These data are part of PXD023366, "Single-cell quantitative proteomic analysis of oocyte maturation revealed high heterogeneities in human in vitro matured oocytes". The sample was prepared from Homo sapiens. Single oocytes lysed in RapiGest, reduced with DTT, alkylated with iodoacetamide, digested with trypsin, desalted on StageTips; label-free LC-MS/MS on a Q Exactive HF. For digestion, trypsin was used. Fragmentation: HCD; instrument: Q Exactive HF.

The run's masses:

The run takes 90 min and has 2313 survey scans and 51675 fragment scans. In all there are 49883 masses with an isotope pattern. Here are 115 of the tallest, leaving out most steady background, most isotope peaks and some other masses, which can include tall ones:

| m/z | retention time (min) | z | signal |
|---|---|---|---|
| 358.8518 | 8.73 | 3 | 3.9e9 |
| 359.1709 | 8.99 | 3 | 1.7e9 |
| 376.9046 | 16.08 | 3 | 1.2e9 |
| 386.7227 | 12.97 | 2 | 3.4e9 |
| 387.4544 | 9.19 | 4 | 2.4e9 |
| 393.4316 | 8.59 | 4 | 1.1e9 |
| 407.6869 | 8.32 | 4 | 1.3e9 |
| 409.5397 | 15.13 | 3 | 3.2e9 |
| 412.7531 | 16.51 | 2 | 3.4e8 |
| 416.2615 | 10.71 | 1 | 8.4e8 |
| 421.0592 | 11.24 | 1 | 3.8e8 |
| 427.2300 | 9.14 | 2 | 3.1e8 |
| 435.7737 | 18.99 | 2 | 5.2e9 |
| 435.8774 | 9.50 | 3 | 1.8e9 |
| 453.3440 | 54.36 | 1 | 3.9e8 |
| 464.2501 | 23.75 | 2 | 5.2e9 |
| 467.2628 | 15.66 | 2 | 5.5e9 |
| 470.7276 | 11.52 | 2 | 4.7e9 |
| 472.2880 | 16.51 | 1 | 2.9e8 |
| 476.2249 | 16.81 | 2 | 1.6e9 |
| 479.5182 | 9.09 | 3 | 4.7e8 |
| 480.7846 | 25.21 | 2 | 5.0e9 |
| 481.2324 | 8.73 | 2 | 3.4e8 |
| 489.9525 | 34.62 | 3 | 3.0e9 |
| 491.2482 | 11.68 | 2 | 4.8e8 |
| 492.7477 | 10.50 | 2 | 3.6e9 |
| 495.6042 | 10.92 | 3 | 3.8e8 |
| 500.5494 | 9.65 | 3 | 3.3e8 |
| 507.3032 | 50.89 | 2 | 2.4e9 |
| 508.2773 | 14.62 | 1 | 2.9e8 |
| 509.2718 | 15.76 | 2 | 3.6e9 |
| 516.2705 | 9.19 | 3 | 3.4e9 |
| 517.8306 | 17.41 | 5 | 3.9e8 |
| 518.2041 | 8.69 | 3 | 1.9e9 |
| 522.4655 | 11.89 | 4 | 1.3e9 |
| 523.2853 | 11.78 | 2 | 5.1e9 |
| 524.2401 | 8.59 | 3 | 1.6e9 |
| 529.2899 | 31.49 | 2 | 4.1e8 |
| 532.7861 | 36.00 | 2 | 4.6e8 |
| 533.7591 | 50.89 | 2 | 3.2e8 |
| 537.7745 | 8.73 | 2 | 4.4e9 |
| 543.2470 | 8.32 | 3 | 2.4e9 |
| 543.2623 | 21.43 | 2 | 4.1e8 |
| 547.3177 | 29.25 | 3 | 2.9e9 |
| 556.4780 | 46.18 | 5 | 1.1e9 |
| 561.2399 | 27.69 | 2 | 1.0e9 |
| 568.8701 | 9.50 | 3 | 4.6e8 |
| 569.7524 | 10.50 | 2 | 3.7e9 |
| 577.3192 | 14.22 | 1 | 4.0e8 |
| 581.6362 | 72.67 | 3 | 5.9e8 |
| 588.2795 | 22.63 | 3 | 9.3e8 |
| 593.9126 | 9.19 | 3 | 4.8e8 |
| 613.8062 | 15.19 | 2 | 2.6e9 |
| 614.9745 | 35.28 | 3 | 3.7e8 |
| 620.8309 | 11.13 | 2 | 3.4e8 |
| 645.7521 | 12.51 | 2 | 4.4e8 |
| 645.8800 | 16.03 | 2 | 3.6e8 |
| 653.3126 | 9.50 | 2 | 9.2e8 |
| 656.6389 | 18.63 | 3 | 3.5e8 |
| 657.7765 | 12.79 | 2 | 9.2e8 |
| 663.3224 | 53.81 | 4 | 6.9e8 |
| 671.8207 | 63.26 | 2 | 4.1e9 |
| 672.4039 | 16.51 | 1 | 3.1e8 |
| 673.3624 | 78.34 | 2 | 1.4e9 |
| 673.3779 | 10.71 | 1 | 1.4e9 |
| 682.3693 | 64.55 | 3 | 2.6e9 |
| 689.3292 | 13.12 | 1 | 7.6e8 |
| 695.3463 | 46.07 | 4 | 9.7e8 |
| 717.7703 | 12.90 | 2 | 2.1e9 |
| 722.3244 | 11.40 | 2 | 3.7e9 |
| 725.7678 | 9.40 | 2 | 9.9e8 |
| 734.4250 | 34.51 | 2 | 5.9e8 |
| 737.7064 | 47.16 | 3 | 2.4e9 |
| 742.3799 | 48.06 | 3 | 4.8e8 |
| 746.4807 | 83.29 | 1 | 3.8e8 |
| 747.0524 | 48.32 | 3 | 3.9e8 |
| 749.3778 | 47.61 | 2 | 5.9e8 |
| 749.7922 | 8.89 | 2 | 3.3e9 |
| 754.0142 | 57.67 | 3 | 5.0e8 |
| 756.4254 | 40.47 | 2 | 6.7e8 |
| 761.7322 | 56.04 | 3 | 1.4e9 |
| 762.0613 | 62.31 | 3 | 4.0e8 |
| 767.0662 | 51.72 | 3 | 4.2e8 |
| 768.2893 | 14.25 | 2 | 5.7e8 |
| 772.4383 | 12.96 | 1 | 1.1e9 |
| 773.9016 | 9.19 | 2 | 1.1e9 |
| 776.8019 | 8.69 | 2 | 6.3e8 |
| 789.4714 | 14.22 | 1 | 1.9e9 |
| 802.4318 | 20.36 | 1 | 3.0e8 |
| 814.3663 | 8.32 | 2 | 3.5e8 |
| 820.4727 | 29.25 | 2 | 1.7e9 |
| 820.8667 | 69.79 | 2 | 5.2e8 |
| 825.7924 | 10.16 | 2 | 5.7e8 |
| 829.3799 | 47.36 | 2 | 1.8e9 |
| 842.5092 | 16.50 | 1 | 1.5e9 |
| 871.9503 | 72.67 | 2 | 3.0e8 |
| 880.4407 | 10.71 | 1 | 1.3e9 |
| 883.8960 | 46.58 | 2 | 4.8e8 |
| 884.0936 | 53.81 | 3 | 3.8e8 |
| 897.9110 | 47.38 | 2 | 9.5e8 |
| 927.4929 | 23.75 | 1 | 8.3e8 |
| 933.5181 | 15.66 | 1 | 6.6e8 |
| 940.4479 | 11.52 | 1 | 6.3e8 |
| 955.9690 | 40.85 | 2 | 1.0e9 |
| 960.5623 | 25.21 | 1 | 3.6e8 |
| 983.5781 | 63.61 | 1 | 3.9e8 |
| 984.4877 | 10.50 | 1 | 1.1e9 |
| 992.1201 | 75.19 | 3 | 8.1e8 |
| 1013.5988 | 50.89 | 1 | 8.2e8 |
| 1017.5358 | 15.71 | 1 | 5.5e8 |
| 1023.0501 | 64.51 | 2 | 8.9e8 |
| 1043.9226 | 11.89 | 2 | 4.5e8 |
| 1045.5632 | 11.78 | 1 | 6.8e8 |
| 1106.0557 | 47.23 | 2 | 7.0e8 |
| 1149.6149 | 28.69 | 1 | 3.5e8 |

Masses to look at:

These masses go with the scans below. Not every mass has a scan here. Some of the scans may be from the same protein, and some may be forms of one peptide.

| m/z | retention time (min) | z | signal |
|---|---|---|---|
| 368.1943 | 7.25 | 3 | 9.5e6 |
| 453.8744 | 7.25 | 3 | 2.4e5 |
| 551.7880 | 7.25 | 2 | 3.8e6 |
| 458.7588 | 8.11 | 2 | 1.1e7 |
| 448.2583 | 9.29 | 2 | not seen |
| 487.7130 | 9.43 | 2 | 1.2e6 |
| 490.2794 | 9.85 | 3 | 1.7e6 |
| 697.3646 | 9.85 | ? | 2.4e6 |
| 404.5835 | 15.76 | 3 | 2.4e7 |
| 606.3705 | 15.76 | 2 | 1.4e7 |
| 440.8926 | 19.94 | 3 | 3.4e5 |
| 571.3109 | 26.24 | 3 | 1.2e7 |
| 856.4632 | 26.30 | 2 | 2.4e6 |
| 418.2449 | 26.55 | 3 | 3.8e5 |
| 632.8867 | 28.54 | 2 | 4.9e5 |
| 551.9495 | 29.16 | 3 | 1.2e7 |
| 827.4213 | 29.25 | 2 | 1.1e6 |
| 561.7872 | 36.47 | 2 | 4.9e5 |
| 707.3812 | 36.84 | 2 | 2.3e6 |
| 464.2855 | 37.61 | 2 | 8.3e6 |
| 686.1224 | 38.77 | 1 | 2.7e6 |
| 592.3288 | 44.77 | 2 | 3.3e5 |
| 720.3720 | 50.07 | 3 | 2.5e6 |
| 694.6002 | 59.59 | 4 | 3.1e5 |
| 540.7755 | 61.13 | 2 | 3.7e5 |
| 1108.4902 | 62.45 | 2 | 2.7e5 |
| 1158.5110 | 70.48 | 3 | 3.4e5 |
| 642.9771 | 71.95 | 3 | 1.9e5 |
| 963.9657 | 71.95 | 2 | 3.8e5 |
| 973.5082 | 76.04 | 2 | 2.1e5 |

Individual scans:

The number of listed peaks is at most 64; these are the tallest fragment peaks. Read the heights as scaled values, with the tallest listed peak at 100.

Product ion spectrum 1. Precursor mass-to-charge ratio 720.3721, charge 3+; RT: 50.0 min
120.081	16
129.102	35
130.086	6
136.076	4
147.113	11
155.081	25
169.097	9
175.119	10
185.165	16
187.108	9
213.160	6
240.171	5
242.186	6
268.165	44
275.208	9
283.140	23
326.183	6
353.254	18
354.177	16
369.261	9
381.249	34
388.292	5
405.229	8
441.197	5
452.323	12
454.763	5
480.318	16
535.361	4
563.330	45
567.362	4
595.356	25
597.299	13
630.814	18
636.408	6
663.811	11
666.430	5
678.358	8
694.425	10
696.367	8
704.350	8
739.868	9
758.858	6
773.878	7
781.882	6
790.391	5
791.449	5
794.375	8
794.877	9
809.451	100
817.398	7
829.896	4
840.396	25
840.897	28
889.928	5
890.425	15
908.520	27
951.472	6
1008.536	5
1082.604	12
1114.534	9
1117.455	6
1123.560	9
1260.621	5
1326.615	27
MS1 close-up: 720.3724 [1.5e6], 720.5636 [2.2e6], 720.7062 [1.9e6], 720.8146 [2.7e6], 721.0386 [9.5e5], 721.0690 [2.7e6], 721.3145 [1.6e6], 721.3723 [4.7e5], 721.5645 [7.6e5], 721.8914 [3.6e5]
Plausible peptides:
#1 PGLLVPANAPDYC(cam)IDPYKR - 0.99
Fragment matches:
- 136.08: immonium Y
- 155.08: b2+
- 175.12: y1+
- 240.17: a3+
- 268.17: b3+
- 283.14: int. PAN
- 353.25: a4+
- 354.18: int. PANA
- 381.25: b4+
- 452.32: a5+
- 480.32: b5+
- 563.33: y4+
- 663.81: y10++
- 678.36: y5+
- 840.40: y14++
- 840.90: y14++ 13C
- 889.93: y15++
- 951.47: y7+
- 1114.53: y8+
- 1326.62: y10+

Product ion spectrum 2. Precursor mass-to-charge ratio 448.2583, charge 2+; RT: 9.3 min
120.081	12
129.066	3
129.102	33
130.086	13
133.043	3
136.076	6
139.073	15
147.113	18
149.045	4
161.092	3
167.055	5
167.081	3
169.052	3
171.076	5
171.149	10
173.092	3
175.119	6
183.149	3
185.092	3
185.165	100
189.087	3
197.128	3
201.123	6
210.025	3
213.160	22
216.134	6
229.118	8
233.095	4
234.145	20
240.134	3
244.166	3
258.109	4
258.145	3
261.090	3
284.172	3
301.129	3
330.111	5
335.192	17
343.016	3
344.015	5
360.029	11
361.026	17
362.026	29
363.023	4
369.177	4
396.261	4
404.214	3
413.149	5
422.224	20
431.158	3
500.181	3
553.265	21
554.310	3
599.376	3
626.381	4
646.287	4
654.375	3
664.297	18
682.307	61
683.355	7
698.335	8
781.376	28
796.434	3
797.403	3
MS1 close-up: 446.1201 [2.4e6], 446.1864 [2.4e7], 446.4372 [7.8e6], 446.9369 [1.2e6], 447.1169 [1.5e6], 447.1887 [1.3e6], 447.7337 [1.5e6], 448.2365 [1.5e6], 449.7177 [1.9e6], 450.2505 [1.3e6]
Plausible peptides:
#1 VIEELHR - 0.75
#2 VLHDKQR - 0.15
Different peptides fit this precursor.
Fragment matches under the best match:
- 175.12: y1+
- 185.17: a2+
- 213.16: b2+
- 554.31: y4+
- 683.36: y5+
- 796.43: y6+

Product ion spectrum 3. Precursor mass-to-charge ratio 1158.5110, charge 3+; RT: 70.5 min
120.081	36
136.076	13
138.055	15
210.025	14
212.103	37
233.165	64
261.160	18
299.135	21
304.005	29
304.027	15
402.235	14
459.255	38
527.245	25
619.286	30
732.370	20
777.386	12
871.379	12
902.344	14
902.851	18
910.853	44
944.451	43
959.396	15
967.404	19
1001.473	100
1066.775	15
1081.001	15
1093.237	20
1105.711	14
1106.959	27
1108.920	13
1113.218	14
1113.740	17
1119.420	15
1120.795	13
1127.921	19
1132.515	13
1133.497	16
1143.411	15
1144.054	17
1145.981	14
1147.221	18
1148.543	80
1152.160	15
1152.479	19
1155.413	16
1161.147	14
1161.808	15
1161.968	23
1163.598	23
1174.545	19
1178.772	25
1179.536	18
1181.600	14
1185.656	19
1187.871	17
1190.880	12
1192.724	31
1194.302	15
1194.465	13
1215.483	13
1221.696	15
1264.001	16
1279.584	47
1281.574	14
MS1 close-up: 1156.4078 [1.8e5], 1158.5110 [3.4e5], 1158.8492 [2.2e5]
Plausible peptides:
#1 LFPNSLDQTDM(ox)HGDSEYNIMFGPDIC(cam)GPGTK selected as M+1 - 0.55
#2 LFPN(deam)SLDQTDM(ox)HGDSEYNIMFGPDIC(cam)GPGTK - 0.20
#3 LFPNSLDQTDM(ox)HGDSEYN(deam)IMFGPDIC(cam)GPGTK - 0.10
Fragment matches under the best match:
- 120.08: immonium F
- 136.08: immonium Y
- 212.10: int. GPG
- 233.17: a2+
- 261.16: b2+
- 299.14: int. PNS
- 402.24: y4+
- 459.26: y5+
- 527.25: int. PNSLD
- 619.29: y6+
- 732.37: y7+
- 944.45: y9+
- 1001.47: y10+
- 1148.54: y11+
- 1279.58: y12+

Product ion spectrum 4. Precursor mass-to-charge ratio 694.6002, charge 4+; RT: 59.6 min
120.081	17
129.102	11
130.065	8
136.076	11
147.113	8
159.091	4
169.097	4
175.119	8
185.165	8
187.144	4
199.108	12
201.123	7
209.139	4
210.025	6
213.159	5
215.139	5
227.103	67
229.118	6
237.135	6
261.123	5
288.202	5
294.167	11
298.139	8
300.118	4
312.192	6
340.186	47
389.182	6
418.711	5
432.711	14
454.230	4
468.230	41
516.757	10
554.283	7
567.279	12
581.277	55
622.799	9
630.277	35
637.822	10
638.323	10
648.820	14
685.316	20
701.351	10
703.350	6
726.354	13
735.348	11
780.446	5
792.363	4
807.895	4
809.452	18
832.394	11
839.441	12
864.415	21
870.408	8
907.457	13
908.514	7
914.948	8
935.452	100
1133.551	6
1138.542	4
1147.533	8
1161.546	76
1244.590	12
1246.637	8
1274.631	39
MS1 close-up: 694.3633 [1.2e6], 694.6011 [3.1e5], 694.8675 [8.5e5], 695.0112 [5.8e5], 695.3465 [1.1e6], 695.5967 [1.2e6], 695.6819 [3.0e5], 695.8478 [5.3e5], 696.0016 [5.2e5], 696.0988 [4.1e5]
Plausible peptides: unknown

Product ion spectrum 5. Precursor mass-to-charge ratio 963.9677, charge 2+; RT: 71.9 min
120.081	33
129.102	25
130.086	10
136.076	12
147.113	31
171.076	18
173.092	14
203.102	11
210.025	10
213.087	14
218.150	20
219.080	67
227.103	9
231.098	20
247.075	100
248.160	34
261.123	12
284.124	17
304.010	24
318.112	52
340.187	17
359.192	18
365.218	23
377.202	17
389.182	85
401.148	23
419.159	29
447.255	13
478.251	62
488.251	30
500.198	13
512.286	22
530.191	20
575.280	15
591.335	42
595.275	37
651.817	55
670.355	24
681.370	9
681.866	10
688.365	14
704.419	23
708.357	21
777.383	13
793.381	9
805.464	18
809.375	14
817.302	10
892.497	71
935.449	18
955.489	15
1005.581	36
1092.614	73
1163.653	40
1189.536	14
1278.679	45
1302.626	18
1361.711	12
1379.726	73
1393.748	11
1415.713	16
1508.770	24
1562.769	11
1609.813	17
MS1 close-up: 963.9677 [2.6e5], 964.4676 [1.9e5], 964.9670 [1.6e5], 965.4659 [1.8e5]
Plausible peptides:
#1 DMATETDASLSTLLTETK - 0.99
Fragment matches:
- 129.10: y1-H2O+
- 130.09: y1-NH3+
- 147.11: y1+
- 173.09: int. AT
- 203.10: int. TE-CO
- 213.09: int. TE-H2O
- 219.08: a2+
- 231.10: int. TE
- 247.08: b2+
- 248.16: y2+
- 318.11: b3+
- 359.19: y3-H2O+
- 377.20: y3+
- 401.15: b4-H2O+
- 419.16: b4+
- 478.25: y4+
- 530.19: b5-H2O+
- 591.34: y5+
- 704.42: y6+
- 805.46: y7+
- 817.30: b8-H2O+
- 892.50: y8+
- 1005.58: y9+
- 1092.61: y10+
- 1163.65: y11+
- 1278.68: y12+
- 1361.71: y13-H2O+
- 1379.73: y13+
- 1508.77: y14+
- 1609.81: y15+

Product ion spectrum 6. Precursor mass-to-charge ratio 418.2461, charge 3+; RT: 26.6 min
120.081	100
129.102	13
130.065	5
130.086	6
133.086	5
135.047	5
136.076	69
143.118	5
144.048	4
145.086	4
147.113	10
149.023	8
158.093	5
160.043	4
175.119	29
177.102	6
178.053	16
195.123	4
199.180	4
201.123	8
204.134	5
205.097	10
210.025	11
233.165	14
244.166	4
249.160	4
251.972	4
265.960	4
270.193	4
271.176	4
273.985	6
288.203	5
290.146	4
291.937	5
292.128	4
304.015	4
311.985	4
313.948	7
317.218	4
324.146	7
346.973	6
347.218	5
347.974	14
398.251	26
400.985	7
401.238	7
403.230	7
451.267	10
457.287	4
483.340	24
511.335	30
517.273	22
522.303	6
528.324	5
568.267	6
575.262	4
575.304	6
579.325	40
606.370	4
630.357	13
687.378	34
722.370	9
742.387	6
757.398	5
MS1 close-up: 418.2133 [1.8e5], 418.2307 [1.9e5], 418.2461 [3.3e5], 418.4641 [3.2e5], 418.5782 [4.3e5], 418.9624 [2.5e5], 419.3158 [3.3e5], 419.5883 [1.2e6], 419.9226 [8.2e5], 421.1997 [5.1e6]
Plausible peptides:
#1 RIQLYGAYLR - 0.99
Fragment matches:
- 136.08: immonium Y
- 158.09: y1-NH3+
- 175.12: y1+
- 270.19: b2+
- 271.18: y2-NH3+
- 288.20: y2+
- 292.13: int. YGA
- 398.25: b3+
- 451.27: y3+
- 483.34: a4+
- 511.34: b4+
- 522.30: y4+
- 579.33: y5+
- 742.39: y6+

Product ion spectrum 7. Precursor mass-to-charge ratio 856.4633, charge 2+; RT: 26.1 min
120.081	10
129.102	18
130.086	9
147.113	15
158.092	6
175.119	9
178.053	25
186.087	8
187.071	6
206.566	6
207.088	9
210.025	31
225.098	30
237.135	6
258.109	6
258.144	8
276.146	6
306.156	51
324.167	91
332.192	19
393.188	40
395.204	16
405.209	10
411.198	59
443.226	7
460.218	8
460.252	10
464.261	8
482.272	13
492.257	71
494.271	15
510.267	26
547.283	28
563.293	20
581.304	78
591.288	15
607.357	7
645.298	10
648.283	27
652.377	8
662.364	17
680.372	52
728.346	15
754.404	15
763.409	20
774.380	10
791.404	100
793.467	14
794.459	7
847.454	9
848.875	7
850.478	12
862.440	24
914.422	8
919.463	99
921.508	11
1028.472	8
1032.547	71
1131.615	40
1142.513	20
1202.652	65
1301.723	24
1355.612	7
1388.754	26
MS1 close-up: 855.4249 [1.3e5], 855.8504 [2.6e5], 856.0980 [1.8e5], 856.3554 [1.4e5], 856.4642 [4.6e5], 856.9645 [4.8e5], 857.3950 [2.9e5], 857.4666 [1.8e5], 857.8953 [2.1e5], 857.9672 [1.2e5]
Plausible peptides:
#1 SVHSVAVIGAPFSQGQK - 0.99
Fragment matches:
- 120.08: immonium F
- 129.10: y1-H2O+
- 130.09: y1-NH3+
- 147.11: y1+
- 158.09: int. QG-CO
- 186.09: int. QG
- 207.09: int. HS-H2O
- 225.10: int. HS
- 237.14: int. VH
- 258.14: y2-NH3+
- 306.16: b3-H2O+
- 324.17: b3+
- 332.19: y3+
- 393.19: b4-H2O+
- 395.20: int. HSVA
- 411.20: b4+
- 443.23: y4-NH3+
- 460.22: int. PFSQ
- 460.25: y4+
- 482.27: a5+
- 492.26: b5-H2O+
- 510.27: b5+
- 547.28: y5+
- 563.29: b6-H2O+
- 581.30: b6+
- 645.30: int. PFSQGQ
- 652.38: a7+
- 662.36: b7-H2O+
- 680.37: b7+
- 754.40: y15-H2O++
- 763.41: y15++
- 774.38: y7-NH3+
- 791.40: y7+
- 847.45: precursor-H2O++
- 850.48: b9+
- 862.44: y8+
- 919.46: y9+
- 921.51: b10+
- 1032.55: y10+
- 1131.62: y11+
- 1202.65: y12+
- 1301.72: y13+
- 1388.75: y14+

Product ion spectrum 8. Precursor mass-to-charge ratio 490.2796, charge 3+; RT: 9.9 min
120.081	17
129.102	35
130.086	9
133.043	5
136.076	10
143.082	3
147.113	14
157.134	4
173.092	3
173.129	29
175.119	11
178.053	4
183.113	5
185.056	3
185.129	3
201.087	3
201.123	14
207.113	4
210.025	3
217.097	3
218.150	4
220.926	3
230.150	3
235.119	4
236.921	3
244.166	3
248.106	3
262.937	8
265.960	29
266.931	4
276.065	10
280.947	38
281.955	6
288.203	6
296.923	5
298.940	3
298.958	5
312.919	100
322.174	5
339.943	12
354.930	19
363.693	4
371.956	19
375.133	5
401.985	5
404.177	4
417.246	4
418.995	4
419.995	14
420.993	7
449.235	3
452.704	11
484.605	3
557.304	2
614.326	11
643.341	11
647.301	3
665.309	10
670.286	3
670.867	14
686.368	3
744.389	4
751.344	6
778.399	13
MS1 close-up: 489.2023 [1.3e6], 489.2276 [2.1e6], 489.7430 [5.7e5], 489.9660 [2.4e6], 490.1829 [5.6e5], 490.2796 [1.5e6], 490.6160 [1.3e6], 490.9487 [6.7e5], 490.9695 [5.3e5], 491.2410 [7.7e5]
Plausible peptides:
#1 KLNQRPTVDELR - 0.90
Fragment matches:
- 175.12: y1+
- 288.20: y2+
- 417.25: y3+
- 484.61: precursor-NH3+++
- 557.30: y9++
- 614.33: y10++
- 670.87: y11++

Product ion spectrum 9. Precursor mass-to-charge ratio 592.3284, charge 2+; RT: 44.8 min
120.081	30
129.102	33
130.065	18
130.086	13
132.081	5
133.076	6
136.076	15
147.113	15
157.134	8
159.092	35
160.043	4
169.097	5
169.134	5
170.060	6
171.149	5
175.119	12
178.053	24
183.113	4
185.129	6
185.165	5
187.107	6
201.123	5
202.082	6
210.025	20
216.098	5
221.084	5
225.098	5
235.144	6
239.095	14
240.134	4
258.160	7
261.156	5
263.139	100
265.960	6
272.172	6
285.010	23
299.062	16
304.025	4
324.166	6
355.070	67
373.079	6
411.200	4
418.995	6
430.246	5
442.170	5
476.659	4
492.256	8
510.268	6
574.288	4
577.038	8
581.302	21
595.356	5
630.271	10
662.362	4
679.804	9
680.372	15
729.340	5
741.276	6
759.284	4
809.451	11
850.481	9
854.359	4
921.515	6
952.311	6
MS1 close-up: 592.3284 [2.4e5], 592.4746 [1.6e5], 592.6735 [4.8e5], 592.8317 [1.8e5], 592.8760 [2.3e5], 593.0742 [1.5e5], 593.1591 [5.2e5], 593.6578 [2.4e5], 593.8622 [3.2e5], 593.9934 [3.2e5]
Relative to scan 7, the neutral mass is about 528.27 Da lighter. The peaks in common include scan 7's b3+, b4+, b5+, b6+, b7+, b9+ and b10+. Shifted by that mass: scan 7's y7+ to 263.14 (y2+ here).
Plausible peptides:
#1 SVHSVAVIGAPF - 0.99
Fragment matches:
- 120.08: immonium F
- 169.10: b2-H2O+
- 187.11: b2+
- 263.14: y2+
- 324.17: b3+
- 411.20: b4+
- 492.26: b5-H2O+
- 510.27: b5+
- 581.30: b6+
- 662.36: b7-H2O+
- 680.37: b7+
- 850.48: b9+
- 921.52: b10+

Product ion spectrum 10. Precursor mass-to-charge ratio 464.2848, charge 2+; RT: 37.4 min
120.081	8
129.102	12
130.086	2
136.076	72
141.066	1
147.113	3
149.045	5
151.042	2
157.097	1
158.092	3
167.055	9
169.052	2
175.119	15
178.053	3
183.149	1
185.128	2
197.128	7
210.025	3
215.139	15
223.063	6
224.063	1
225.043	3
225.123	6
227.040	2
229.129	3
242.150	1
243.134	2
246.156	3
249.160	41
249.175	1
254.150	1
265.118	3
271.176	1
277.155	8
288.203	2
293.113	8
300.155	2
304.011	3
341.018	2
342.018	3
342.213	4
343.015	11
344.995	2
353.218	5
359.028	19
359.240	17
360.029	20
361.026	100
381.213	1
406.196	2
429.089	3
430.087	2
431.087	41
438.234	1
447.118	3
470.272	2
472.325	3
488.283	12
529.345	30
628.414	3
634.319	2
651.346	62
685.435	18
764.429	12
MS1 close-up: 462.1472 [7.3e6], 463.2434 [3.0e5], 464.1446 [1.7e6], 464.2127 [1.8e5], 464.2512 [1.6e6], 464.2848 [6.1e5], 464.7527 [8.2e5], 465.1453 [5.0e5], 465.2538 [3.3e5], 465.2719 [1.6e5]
Plausible peptides:
#1 ELGVGIALR - 0.99
Fragment matches:
- 158.09: y1-NH3+
- 175.12: y1+
- 215.14: a2+
- 225.12: b2-H2O+
- 243.13: b2+
- 271.18: y2-NH3+
- 288.20: y2+
- 300.16: b3+
- 342.21: y3-NH3+
- 359.24: y3+
- 381.21: b4-H2O+
- 438.23: b5-H2O+
- 472.33: y4+
- 529.35: y5+
- 628.41: y6+
- 685.44: y7+

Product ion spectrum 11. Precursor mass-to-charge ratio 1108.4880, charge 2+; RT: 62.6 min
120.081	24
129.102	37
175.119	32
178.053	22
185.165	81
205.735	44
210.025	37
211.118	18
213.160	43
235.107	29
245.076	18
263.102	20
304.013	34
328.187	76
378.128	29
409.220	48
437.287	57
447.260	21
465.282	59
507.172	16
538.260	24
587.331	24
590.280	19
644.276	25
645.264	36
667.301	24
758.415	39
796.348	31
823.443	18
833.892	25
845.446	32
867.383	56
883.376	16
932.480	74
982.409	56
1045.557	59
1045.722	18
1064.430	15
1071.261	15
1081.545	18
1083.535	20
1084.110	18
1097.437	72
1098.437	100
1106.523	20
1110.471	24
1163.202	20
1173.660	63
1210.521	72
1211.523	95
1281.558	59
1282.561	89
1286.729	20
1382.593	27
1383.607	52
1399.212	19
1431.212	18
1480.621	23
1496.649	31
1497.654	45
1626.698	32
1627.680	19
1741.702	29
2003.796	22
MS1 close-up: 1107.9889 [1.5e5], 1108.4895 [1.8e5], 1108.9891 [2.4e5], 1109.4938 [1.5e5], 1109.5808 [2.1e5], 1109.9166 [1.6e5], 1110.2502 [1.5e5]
Plausible peptides:
#1 VIDFDEN(deam)TALDDAEEESFR - 0.70
#2 VIDFDENTALDDAEEESFR selected as M+1 - 0.20
The extra dalton could be deamidation or an isotope peak.
Fragment matches under the best match:
- 120.08: immonium F
- 175.12: y1+
- 185.17: a2+
- 213.16: b2+
- 328.19: b3+
- 378.13: int. DFD
- 409.22: y3+
- 507.17: int. DFDE
- 538.26: y4+
- 590.28: b5+
- 667.30: y5+
- 796.35: y6+
- 867.38: y7+
- 982.41: y8+
- 1097.44: y9+
- 1210.52: y10+
- 1211.52: y10+ 13C
- 1281.56: y11+
- 1282.56: y11+ 13C
- 1382.59: y12+
- 1480.62: y13-NH3+
- 1741.70: y15+
- 2003.80: y17+

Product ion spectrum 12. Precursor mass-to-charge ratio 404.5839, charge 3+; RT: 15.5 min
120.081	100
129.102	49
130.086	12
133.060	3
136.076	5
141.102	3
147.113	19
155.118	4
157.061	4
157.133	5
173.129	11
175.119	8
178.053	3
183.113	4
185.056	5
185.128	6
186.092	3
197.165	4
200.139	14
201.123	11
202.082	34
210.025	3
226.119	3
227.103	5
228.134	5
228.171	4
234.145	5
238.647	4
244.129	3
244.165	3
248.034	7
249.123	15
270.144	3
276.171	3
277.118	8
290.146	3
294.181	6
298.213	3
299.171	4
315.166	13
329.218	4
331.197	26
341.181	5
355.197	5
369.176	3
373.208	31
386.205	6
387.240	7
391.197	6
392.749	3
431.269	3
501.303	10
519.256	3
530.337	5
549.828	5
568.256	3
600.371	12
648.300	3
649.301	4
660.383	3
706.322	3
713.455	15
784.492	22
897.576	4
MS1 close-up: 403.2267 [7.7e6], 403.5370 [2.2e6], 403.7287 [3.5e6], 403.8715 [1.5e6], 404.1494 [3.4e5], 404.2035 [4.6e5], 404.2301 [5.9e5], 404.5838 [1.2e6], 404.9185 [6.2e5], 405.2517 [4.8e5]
Plausible peptides:
#1 LSNLALVKPEK - 0.99
Fragment matches:
- 129.10: y1-H2O+
- 130.09: y1-NH3+
- 147.11: y1+
- 173.13: a2+
- 183.11: b2-H2O+
- 201.12: b2+
- 298.21: int. LAL
- 299.17: int. NLA
- 315.17: b3+
- 355.20: y3-H2O+
- 373.21: y3+
- 386.21: int. SNLA
- 392.75: y7++
- 501.30: y4+
- 549.83: y10++
- 600.37: y5+
- 713.46: y6+
- 784.49: y7+
- 897.58: y8+

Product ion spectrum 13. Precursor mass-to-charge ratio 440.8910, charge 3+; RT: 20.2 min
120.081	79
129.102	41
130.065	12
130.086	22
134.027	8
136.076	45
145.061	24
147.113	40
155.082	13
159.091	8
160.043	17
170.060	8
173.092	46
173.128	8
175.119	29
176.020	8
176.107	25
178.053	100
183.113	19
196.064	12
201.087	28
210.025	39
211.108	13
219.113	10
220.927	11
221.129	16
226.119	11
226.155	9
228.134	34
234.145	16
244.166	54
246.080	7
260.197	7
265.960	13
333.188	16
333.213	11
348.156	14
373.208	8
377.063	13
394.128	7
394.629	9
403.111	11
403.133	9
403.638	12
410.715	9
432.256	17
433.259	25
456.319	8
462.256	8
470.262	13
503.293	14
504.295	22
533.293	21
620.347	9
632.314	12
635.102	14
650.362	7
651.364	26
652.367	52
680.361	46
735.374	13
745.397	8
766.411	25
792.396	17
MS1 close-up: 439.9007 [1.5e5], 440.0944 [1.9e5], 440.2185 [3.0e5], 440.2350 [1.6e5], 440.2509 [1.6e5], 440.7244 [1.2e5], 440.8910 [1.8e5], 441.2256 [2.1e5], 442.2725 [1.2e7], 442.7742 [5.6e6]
Plausible peptides:
#1 FTPQEAYSHLK - 0.50
Fragment matches:
- 120.08: immonium F
- 129.10: y1-H2O+
- 130.09: y1-NH3+
- 136.08: immonium Y
- 147.11: y1+
- 221.13: a2+
- 260.20: y2+

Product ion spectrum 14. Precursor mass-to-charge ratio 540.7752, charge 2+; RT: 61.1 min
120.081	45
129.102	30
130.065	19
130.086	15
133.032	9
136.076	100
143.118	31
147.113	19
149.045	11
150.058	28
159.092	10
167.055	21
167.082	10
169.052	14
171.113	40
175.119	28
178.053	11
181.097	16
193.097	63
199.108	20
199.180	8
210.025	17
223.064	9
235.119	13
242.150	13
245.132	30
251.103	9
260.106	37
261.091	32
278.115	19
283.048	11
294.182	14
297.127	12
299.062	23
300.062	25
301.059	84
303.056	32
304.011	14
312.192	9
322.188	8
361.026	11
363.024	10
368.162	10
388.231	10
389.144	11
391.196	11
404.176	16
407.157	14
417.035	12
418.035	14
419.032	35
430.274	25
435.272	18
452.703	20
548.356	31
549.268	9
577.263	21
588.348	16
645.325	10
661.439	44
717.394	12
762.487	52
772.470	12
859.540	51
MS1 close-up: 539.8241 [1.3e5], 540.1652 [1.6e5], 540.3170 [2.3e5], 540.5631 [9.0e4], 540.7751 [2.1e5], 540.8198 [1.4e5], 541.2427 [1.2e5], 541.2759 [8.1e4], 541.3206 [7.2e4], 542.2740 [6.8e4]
Plausible peptides:
#1 AVENYLIQM - 0.80
Fragment matches:
- 136.08: immonium Y
- 143.12: a2+
- 150.06: y1+
- 171.11: b2+
- 260.11: y2-H2O+
- 261.09: y2-NH3+
- 278.12: y2+
- 391.20: y3+
- 549.27: a5+
- 577.26: b5+

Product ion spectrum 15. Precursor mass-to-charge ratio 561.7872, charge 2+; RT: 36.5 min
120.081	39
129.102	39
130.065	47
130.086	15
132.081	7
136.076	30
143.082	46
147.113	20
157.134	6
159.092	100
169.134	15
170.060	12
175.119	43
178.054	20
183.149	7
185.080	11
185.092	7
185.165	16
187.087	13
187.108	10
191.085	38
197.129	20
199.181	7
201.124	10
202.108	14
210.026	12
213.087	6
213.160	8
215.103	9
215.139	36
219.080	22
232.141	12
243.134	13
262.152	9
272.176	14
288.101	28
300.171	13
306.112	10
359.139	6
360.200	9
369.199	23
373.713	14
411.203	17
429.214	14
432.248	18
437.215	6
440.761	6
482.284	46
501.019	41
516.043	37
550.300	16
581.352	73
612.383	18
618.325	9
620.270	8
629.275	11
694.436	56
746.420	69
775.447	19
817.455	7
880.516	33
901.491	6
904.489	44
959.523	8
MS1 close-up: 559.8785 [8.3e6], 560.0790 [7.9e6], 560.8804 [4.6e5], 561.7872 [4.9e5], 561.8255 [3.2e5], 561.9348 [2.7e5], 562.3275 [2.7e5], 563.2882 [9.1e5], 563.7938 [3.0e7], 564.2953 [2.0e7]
Plausible peptides:
#1 SMSAPVIFDR - 0.99
Fragment matches:
- 120.08: immonium F
- 175.12: y1+
- 191.09: a2+
- 219.08: b2+
- 288.10: b3-H2O+
- 306.11: b3+
- 359.14: b4-H2O+
- 373.71: y6++
- 437.22: y3+
- 550.30: y4+
- 746.42: y6+
- 817.46: y7+
- 904.49: y8+

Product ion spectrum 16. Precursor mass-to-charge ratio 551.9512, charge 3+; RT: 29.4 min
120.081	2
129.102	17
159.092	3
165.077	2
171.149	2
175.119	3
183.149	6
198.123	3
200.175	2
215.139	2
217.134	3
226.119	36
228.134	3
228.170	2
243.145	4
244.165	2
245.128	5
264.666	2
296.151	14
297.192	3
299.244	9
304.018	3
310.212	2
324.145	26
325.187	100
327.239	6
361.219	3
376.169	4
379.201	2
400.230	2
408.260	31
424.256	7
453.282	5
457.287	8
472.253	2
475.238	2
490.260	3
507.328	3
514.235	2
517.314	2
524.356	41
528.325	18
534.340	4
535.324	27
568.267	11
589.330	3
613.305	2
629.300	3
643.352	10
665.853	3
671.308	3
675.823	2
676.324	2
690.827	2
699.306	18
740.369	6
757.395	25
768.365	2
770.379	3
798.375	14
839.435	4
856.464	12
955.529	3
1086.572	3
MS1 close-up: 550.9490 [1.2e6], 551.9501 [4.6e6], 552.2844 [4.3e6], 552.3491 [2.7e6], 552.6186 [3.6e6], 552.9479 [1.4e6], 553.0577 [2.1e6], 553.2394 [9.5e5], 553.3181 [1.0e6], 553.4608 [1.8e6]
Plausible peptides:
#1 HWPFMVVNDAGRPK - 0.99
Fragment matches:
- 120.08: immonium F
- 129.10: y1-H2O+
- 159.09: immonium W
- 244.17: y2+
- 264.67: y5++
- 296.15: a2+
- 324.15: b2+
- 376.17: int. PFM
- 379.20: y7++
- 457.29: y4+
- 475.24: int. PFMV
- 528.33: y5+
- 568.27: b4+
- 643.35: y6+
- 665.85: y12++
- 671.31: a5+
- 699.31: b5+
- 740.37: y7-NH3+
- 757.40: y7+
- 770.38: a6+
- 798.38: b6+
- 839.44: y8-NH3+
- 856.46: y8+
- 955.53: y9+
- 1086.57: y10+

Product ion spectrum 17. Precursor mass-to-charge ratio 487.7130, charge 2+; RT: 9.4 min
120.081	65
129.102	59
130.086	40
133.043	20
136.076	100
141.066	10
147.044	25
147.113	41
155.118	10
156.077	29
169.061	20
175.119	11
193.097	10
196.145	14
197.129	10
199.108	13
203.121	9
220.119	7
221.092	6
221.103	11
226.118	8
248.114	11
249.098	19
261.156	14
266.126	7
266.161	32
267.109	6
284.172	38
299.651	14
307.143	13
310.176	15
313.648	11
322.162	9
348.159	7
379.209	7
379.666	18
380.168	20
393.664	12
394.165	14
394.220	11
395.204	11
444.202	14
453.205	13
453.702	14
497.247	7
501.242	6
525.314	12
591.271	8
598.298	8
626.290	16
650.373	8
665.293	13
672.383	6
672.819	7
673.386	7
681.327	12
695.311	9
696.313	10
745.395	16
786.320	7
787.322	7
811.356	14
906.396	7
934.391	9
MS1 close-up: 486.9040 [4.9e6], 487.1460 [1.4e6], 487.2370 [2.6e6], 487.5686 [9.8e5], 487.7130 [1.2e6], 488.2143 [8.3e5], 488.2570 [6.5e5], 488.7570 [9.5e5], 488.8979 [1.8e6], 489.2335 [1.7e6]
Plausible peptides:
#1 YGYFHC(cam)K - 0.99
Fragment matches:
- 120.08: immonium F
- 129.10: y1-H2O+
- 130.09: y1-NH3+
- 133.04: immonium C(cam)
- 136.08: immonium Y
- 147.11: y1+
- 193.10: a2+
- 221.09: b2+
- 307.14: y2+
- 444.20: y3+
- 591.27: y4+
- 811.36: y6+

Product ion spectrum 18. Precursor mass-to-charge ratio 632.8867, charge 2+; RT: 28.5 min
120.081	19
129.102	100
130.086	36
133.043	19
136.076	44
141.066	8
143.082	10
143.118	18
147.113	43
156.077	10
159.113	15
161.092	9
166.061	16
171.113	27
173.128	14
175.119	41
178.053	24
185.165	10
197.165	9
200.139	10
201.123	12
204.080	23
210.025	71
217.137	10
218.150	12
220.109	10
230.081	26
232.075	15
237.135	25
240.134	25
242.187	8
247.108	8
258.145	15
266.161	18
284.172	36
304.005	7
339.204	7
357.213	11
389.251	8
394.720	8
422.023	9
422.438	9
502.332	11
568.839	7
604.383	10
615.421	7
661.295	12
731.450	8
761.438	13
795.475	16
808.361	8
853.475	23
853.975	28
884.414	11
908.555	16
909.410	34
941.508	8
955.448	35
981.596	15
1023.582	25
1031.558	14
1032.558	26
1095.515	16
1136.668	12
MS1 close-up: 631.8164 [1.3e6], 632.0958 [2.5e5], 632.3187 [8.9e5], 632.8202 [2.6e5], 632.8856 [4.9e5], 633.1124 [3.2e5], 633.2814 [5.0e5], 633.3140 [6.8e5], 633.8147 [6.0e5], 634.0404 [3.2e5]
Plausible peptides:
#1 KLDIGLELVHK - 0.99
Fragment matches:
- 129.10: y1-H2O+
- 130.09: y1-NH3+
- 147.11: y1+
- 242.19: b2+
- 266.16: y2-H2O+
- 284.17: y2+
- 339.20: b3-H2O+
- 357.21: b3+
- 568.84: y10++
- 795.48: y7+
- 908.56: y8+
- 981.60: b9+
- 1023.58: y9+
- 1136.67: y10+

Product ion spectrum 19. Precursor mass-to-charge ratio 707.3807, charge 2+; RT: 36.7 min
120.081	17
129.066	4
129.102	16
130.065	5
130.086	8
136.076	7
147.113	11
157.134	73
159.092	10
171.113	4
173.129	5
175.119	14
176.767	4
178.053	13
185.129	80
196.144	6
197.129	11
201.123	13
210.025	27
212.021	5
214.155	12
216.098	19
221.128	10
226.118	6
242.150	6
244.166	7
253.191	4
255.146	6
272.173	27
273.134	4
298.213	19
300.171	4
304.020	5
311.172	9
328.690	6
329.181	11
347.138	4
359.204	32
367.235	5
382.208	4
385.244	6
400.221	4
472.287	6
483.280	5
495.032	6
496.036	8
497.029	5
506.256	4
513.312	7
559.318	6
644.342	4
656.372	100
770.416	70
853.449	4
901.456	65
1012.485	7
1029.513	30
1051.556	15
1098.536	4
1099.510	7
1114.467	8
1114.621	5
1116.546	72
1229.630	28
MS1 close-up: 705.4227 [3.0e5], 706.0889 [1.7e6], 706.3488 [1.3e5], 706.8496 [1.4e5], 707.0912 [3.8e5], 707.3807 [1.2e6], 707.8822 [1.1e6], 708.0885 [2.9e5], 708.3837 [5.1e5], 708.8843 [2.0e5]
Plausible peptides:
#1 AILSQMNPSLSPR - 0.99
Fragment matches:
- 157.13: a2+
- 173.13: int. LS-CO
- 175.12: y1+
- 185.13: b2+
- 201.12: int. LS
- 216.10: int. SQ
- 255.15: y2-NH3+
- 272.17: y2+
- 298.21: b3+
- 311.17: int. LSQ-H2O
- 328.69: y6++
- 329.18: int. LSQ
- 347.14: int. SQM
- 359.20: y3+
- 367.24: b4-H2O+
- 385.24: b4+
- 472.29: y4+
- 506.26: y9-H2O++
- 559.32: y5+
- 644.34: b6+
- 656.37: y6+
- 770.42: y7+
- 901.46: y8+
- 1012.49: y9-NH3+
- 1029.51: y9+
- 1098.54: y10-H2O+
- 1099.51: y10-NH3+
- 1116.55: y10+
- 1229.63: y11+

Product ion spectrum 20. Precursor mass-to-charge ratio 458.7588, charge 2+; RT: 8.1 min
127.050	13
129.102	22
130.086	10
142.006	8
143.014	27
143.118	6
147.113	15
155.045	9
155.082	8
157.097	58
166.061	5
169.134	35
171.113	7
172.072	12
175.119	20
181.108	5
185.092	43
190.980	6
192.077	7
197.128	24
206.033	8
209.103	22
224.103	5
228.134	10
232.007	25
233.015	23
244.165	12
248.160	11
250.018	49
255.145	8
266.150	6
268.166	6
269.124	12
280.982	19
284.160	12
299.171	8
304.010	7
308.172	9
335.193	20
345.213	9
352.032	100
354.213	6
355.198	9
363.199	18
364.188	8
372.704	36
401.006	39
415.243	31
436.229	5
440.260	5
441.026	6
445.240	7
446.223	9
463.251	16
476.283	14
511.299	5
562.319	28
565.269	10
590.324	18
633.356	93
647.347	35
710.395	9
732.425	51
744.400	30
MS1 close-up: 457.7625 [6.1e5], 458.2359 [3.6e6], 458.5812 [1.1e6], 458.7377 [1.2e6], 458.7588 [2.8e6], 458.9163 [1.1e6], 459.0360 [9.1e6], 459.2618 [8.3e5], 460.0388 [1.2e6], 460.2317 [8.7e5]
Plausible peptides:
#1 SPVAVQSTK - 0.99
Fragment matches:
- 129.10: y1-H2O+
- 130.09: y1-NH3+
- 147.11: y1+
- 157.10: a2+
- 185.09: b2+
- 248.16: y2+
- 266.15: b3-H2O+
- 268.17: int. PVA
- 284.16: b3+
- 299.17: int. AVQ
- 335.19: y3+
- 355.20: b4+
- 415.24: y8++
- 445.24: y4-H2O+
- 446.22: y4-NH3+
- 463.25: y4+
- 562.32: y5+
- 633.36: y6+
- 732.43: y7+

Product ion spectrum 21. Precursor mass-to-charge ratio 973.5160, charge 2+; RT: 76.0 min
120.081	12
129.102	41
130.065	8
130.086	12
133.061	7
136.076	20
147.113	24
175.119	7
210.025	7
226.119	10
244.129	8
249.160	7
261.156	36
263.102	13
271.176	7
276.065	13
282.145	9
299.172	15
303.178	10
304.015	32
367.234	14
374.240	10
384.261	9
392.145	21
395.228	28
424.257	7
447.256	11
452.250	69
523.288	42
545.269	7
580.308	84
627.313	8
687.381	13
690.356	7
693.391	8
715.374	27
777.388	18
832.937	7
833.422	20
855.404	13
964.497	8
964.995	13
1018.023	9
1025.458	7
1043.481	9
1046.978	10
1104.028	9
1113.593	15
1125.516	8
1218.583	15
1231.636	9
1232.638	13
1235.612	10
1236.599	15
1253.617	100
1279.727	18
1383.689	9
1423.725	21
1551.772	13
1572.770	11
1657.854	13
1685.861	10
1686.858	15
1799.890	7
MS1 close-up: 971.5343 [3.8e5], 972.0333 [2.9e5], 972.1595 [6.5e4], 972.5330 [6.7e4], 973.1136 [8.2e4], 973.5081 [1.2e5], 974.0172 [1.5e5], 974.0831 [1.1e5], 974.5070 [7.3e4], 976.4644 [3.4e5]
Plausible peptides:
#1 IFITMM(ox)SKSVRMMLNK - 0.40
#2 IFITM(ox)MSKSVRMMLNK - 0.35
#3 IFITMMSKSVRM(ox)MLNK - 0.10
#4 IFITMMSKSVRMM(ox)LNK - 0.05
The peaks do not settle the modification site.
Fragment matches under the best match:
- 120.08: immonium F
- 129.10: y1-H2O+
- 130.09: y1-NH3+
- 147.11: y1+
- 244.13: y2-NH3+
- 261.16: b2+
- 374.24: b3+
- 964.50: precursor-H2O++
- 965.00: precursor-NH3++
- 1423.73: b12-H2O+
- 1572.77: b13+
- 1657.85: a14+
- 1685.86: b14+
- 1686.86: b14+ 13C
- 1799.89: b15+

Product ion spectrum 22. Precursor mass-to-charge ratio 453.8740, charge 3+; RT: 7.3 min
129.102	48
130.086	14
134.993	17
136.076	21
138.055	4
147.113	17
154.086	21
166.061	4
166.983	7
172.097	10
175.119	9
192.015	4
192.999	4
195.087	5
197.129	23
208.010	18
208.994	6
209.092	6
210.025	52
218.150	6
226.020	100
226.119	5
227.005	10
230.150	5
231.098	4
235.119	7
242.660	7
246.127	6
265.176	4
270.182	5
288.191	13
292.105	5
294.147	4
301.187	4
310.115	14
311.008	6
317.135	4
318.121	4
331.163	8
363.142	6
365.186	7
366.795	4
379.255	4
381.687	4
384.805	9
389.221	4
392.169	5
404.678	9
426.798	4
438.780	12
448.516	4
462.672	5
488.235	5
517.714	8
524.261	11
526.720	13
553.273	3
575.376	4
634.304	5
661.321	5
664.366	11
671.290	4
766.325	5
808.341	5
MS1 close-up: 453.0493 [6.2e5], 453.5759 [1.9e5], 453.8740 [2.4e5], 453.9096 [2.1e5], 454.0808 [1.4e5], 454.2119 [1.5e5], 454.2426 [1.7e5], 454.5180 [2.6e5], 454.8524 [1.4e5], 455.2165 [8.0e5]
Plausible peptides:
#1 KTEEYDTQAM(ox)K - 0.90
Fragment matches:
- 129.10: y1-H2O+
- 130.09: y1-NH3+
- 136.08: immonium Y
- 147.11: y1+
- 230.15: b2+
- 294.15: y2+
- 301.19: y3-CH4SO+
- 365.19: y3+
- 488.24: b4+
- 766.33: b6+

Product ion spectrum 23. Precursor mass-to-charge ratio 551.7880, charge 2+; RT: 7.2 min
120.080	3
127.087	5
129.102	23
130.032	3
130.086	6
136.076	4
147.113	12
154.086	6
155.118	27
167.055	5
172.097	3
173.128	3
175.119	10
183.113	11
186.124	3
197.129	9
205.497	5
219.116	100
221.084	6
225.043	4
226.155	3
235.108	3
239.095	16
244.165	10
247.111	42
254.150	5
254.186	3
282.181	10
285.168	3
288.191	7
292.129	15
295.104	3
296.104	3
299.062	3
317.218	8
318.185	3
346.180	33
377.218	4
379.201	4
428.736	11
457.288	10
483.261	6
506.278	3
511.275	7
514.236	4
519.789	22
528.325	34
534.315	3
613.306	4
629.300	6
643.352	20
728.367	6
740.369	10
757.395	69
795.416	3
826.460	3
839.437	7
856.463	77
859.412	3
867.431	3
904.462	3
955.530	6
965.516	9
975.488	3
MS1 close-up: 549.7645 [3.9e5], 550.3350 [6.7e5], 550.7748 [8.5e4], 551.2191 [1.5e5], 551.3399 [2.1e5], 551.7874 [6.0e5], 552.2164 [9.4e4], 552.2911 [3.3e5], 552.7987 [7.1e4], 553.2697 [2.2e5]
Against scan 16, this peptide measures about 551.27 Da lighter. Recurring here: that scan's y2+, y4+, y5+, y6+, y7+, y7++, y8+ and y9+. Moved by the same mass: that scan's b6+ to 247.11 (b2+ here).
Plausible peptides:
#1 M(ox)VVNDAGRPK - 0.99
Fragment matches:
- 129.10: y1-H2O+
- 130.09: y1-NH3+
- 147.11: y1+
- 183.11: b2-CH4SO+
- 219.12: a2+
- 226.16: y2-H2O+
- 244.17: y2+
- 247.11: b2+
- 282.18: b3-CH4SO+
- 285.17: int. AGR
- 318.19: a3+
- 346.18: b3+
- 379.20: y7++
- 428.74: y8++
- 457.29: y4+
- 519.79: precursor-CH4SO++
- 528.33: y5+
- 643.35: y6+
- 740.37: y7-NH3+
- 757.40: y7+
- 795.42: b8-CH4SO+
- 839.44: y8-NH3+
- 856.46: y8+
- 859.41: b8+
- 955.53: y9+

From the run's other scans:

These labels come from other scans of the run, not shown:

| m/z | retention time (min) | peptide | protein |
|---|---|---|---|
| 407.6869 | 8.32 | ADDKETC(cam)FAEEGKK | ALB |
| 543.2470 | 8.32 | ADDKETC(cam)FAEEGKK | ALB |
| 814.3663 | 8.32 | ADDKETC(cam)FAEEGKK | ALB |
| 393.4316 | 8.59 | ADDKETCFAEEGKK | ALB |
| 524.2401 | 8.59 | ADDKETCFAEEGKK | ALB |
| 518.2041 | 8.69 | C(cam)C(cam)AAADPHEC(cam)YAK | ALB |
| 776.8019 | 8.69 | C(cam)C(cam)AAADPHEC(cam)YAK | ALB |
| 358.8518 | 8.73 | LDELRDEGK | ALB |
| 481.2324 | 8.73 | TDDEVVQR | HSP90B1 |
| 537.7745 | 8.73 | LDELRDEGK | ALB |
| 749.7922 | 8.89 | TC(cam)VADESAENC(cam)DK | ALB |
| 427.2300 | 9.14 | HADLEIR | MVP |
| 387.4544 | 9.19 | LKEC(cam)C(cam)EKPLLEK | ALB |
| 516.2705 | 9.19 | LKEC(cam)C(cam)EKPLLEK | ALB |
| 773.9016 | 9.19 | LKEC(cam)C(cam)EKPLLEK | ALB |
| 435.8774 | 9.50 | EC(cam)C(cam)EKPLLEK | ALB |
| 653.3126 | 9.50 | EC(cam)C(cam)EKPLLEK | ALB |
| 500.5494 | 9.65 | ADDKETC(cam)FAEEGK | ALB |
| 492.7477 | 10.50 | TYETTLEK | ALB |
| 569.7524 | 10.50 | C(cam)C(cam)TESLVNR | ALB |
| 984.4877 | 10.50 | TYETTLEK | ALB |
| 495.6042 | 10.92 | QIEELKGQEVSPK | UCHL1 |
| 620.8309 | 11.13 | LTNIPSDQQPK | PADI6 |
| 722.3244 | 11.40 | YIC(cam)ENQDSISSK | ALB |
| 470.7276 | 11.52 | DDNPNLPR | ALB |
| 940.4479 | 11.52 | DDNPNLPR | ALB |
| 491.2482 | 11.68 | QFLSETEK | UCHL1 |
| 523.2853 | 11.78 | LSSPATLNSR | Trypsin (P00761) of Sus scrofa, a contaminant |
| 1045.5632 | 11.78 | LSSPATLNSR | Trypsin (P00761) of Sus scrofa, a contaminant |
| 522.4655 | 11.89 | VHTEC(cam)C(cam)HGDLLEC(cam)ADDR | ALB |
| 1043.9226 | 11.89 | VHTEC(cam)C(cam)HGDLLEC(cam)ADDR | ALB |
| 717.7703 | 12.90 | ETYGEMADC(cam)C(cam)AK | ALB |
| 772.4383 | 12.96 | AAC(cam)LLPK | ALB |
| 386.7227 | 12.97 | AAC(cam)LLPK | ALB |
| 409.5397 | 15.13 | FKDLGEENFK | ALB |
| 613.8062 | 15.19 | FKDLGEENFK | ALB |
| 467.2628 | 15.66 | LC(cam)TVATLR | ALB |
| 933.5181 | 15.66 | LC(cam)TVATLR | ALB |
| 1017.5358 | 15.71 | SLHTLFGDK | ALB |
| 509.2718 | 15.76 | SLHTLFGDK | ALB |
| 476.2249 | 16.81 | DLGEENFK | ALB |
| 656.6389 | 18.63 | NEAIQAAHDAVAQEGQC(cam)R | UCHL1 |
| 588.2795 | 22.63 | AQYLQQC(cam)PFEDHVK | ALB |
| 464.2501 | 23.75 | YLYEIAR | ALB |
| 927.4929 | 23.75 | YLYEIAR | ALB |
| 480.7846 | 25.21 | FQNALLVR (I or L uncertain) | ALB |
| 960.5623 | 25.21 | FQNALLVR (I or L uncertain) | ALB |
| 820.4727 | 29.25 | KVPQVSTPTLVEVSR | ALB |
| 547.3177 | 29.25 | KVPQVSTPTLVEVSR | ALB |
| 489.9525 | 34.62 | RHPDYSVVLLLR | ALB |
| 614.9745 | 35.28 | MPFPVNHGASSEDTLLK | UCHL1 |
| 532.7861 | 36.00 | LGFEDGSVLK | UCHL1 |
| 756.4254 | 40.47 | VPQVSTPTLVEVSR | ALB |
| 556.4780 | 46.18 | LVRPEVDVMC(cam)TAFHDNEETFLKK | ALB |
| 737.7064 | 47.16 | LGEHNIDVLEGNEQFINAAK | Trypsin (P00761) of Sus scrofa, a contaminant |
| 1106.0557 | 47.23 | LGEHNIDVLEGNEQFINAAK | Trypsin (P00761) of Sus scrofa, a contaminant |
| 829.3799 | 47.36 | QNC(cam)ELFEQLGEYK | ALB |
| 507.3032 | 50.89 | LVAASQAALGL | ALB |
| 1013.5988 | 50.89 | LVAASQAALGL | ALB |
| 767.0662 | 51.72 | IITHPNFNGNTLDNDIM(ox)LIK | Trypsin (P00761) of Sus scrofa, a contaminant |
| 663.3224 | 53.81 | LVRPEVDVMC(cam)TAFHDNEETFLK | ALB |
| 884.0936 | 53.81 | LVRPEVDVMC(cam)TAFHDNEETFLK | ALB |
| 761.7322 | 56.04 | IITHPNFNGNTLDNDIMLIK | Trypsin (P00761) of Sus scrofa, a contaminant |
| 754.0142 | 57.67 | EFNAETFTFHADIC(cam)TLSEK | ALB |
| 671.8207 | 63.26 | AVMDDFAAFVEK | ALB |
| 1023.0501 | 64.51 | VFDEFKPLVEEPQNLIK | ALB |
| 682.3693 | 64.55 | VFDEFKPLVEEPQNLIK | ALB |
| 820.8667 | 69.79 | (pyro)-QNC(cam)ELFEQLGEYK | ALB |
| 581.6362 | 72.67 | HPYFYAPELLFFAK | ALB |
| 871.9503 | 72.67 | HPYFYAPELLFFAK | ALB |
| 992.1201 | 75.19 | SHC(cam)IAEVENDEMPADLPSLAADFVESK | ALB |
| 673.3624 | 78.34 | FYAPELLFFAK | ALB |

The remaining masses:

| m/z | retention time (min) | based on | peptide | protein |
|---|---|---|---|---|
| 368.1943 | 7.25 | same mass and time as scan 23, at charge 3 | M(ox)VVNDAGRPK | HSPA8 |
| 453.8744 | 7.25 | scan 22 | KTEEYDTQAM(ox)K | CLPTM1L |
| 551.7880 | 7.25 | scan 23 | M(ox)VVNDAGRPK | HSPA8 |
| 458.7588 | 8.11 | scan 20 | SPVAVQSTK | ECH1 |
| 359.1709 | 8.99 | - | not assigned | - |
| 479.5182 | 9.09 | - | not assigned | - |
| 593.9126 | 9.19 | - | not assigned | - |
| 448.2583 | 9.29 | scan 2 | VIEELHR (uncertain) | PHACTR3, if the peptide is right |
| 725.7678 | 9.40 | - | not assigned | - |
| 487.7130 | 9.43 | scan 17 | YGYFHC(cam)K | ZAR1L |
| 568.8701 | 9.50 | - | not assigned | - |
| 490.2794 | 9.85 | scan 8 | KLNQRPTVDELR | PHACTR3 |
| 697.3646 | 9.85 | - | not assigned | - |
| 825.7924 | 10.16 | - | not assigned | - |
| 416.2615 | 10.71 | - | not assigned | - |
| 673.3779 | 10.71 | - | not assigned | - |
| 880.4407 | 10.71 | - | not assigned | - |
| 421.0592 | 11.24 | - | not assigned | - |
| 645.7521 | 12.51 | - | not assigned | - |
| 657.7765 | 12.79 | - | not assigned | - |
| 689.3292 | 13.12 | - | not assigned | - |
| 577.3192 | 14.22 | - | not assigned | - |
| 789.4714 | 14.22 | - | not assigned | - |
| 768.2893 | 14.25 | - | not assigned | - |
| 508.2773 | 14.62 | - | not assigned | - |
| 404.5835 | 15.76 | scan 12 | LSNLALVKPEK | PDCD5 |
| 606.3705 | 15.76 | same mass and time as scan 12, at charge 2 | LSNLALVKPEK | PDCD5 |
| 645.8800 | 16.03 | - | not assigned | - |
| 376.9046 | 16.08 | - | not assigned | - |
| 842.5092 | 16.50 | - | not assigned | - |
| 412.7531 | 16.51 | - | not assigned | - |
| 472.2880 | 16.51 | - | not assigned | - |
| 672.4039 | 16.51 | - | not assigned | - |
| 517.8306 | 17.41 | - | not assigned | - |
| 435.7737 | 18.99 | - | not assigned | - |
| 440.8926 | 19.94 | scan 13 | FTPQEAYSHLK (only a guess) | EFL1, if the peptide is right |
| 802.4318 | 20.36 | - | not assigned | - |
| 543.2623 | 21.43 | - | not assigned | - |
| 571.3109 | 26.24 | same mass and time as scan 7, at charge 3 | SVHSVAVIGAPFSQGQK | ARG2 |
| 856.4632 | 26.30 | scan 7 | SVHSVAVIGAPFSQGQK | ARG2 |
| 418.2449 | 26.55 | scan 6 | RIQLYGAYLR | BSCL2 |
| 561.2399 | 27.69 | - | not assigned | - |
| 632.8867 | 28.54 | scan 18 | KLDIGLELVHK | TDRKH |
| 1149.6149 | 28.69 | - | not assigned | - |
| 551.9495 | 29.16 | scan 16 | HWPFMVVNDAGRPK | HSPA8 |
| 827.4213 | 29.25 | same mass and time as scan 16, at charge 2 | HWPFMVVNDAGRPK | HSPA8 |
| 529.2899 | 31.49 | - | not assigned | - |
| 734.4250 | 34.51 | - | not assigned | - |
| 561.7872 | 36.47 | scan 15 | SMSAPVIFDR | SNX2 |
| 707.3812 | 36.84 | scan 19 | AILSQMNPSLSPR | ZAR1L |
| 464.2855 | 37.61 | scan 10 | ELGVGIALR | FABP5 |
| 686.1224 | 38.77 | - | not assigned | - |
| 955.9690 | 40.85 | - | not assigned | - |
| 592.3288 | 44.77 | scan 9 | SVHSVAVIGAPF | ARG2 |
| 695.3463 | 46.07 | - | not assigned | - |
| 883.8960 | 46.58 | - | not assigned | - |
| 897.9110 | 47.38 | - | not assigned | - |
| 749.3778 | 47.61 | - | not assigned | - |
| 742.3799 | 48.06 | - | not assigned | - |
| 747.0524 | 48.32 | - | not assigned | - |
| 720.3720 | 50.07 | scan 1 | PGLLVPANAPDYC(cam)IDPYKR | ZAR1L |
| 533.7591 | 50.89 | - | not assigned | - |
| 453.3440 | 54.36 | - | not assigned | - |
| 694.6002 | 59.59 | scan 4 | not assigned | - |
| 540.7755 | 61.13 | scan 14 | AVENYLIQM (uncertain) | PDCD5, if the peptide is right |
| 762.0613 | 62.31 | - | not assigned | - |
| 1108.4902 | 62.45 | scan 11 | VIDFDEN(deam)TALDDAEEESFR (uncertain) | RCN2 |
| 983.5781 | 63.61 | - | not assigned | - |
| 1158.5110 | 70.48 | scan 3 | LFPNSLDQTDM(ox)HGDSEYNIMFGPDIC(cam)GPGTK selected as M+1 (modification uncertain) | CALR |
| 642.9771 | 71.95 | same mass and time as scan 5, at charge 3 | DMATETDASLSTLLTETK | TDRKH |
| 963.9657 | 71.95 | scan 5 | DMATETDASLSTLLTETK | TDRKH |
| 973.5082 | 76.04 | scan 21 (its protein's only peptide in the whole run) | IFITMM(ox)SKSVRMMLNK (site uncertain) | CYP4Z2P (rests on one peptide) |
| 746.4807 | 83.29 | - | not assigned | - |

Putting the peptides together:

- Scans 1, 17 and 19: 3 peptides of Protein ZAR1-like (ZAR1L, A6NP61). These scans cover residues 47-65, 70-82 and 224-230 of its 321 residues.
- Scans 5 and 18: 2 peptides of Tudor and KH domain-containing protein (TDRKH, Q9Y2W6). These scans cover residues 479-489 and 511-528 of its 561 residues.
- Scans 7 and 9: 2 peptides of Arginase-2, mitochondrial (ARG2, P78540). These scans cover residues 22-38 of its 354 residues.
- Scans 16 and 23: 2 peptides of Heat shock cognate 71 kDa protein (HSPA8, P11142). These scans cover residues 89-102 of its 646 residues.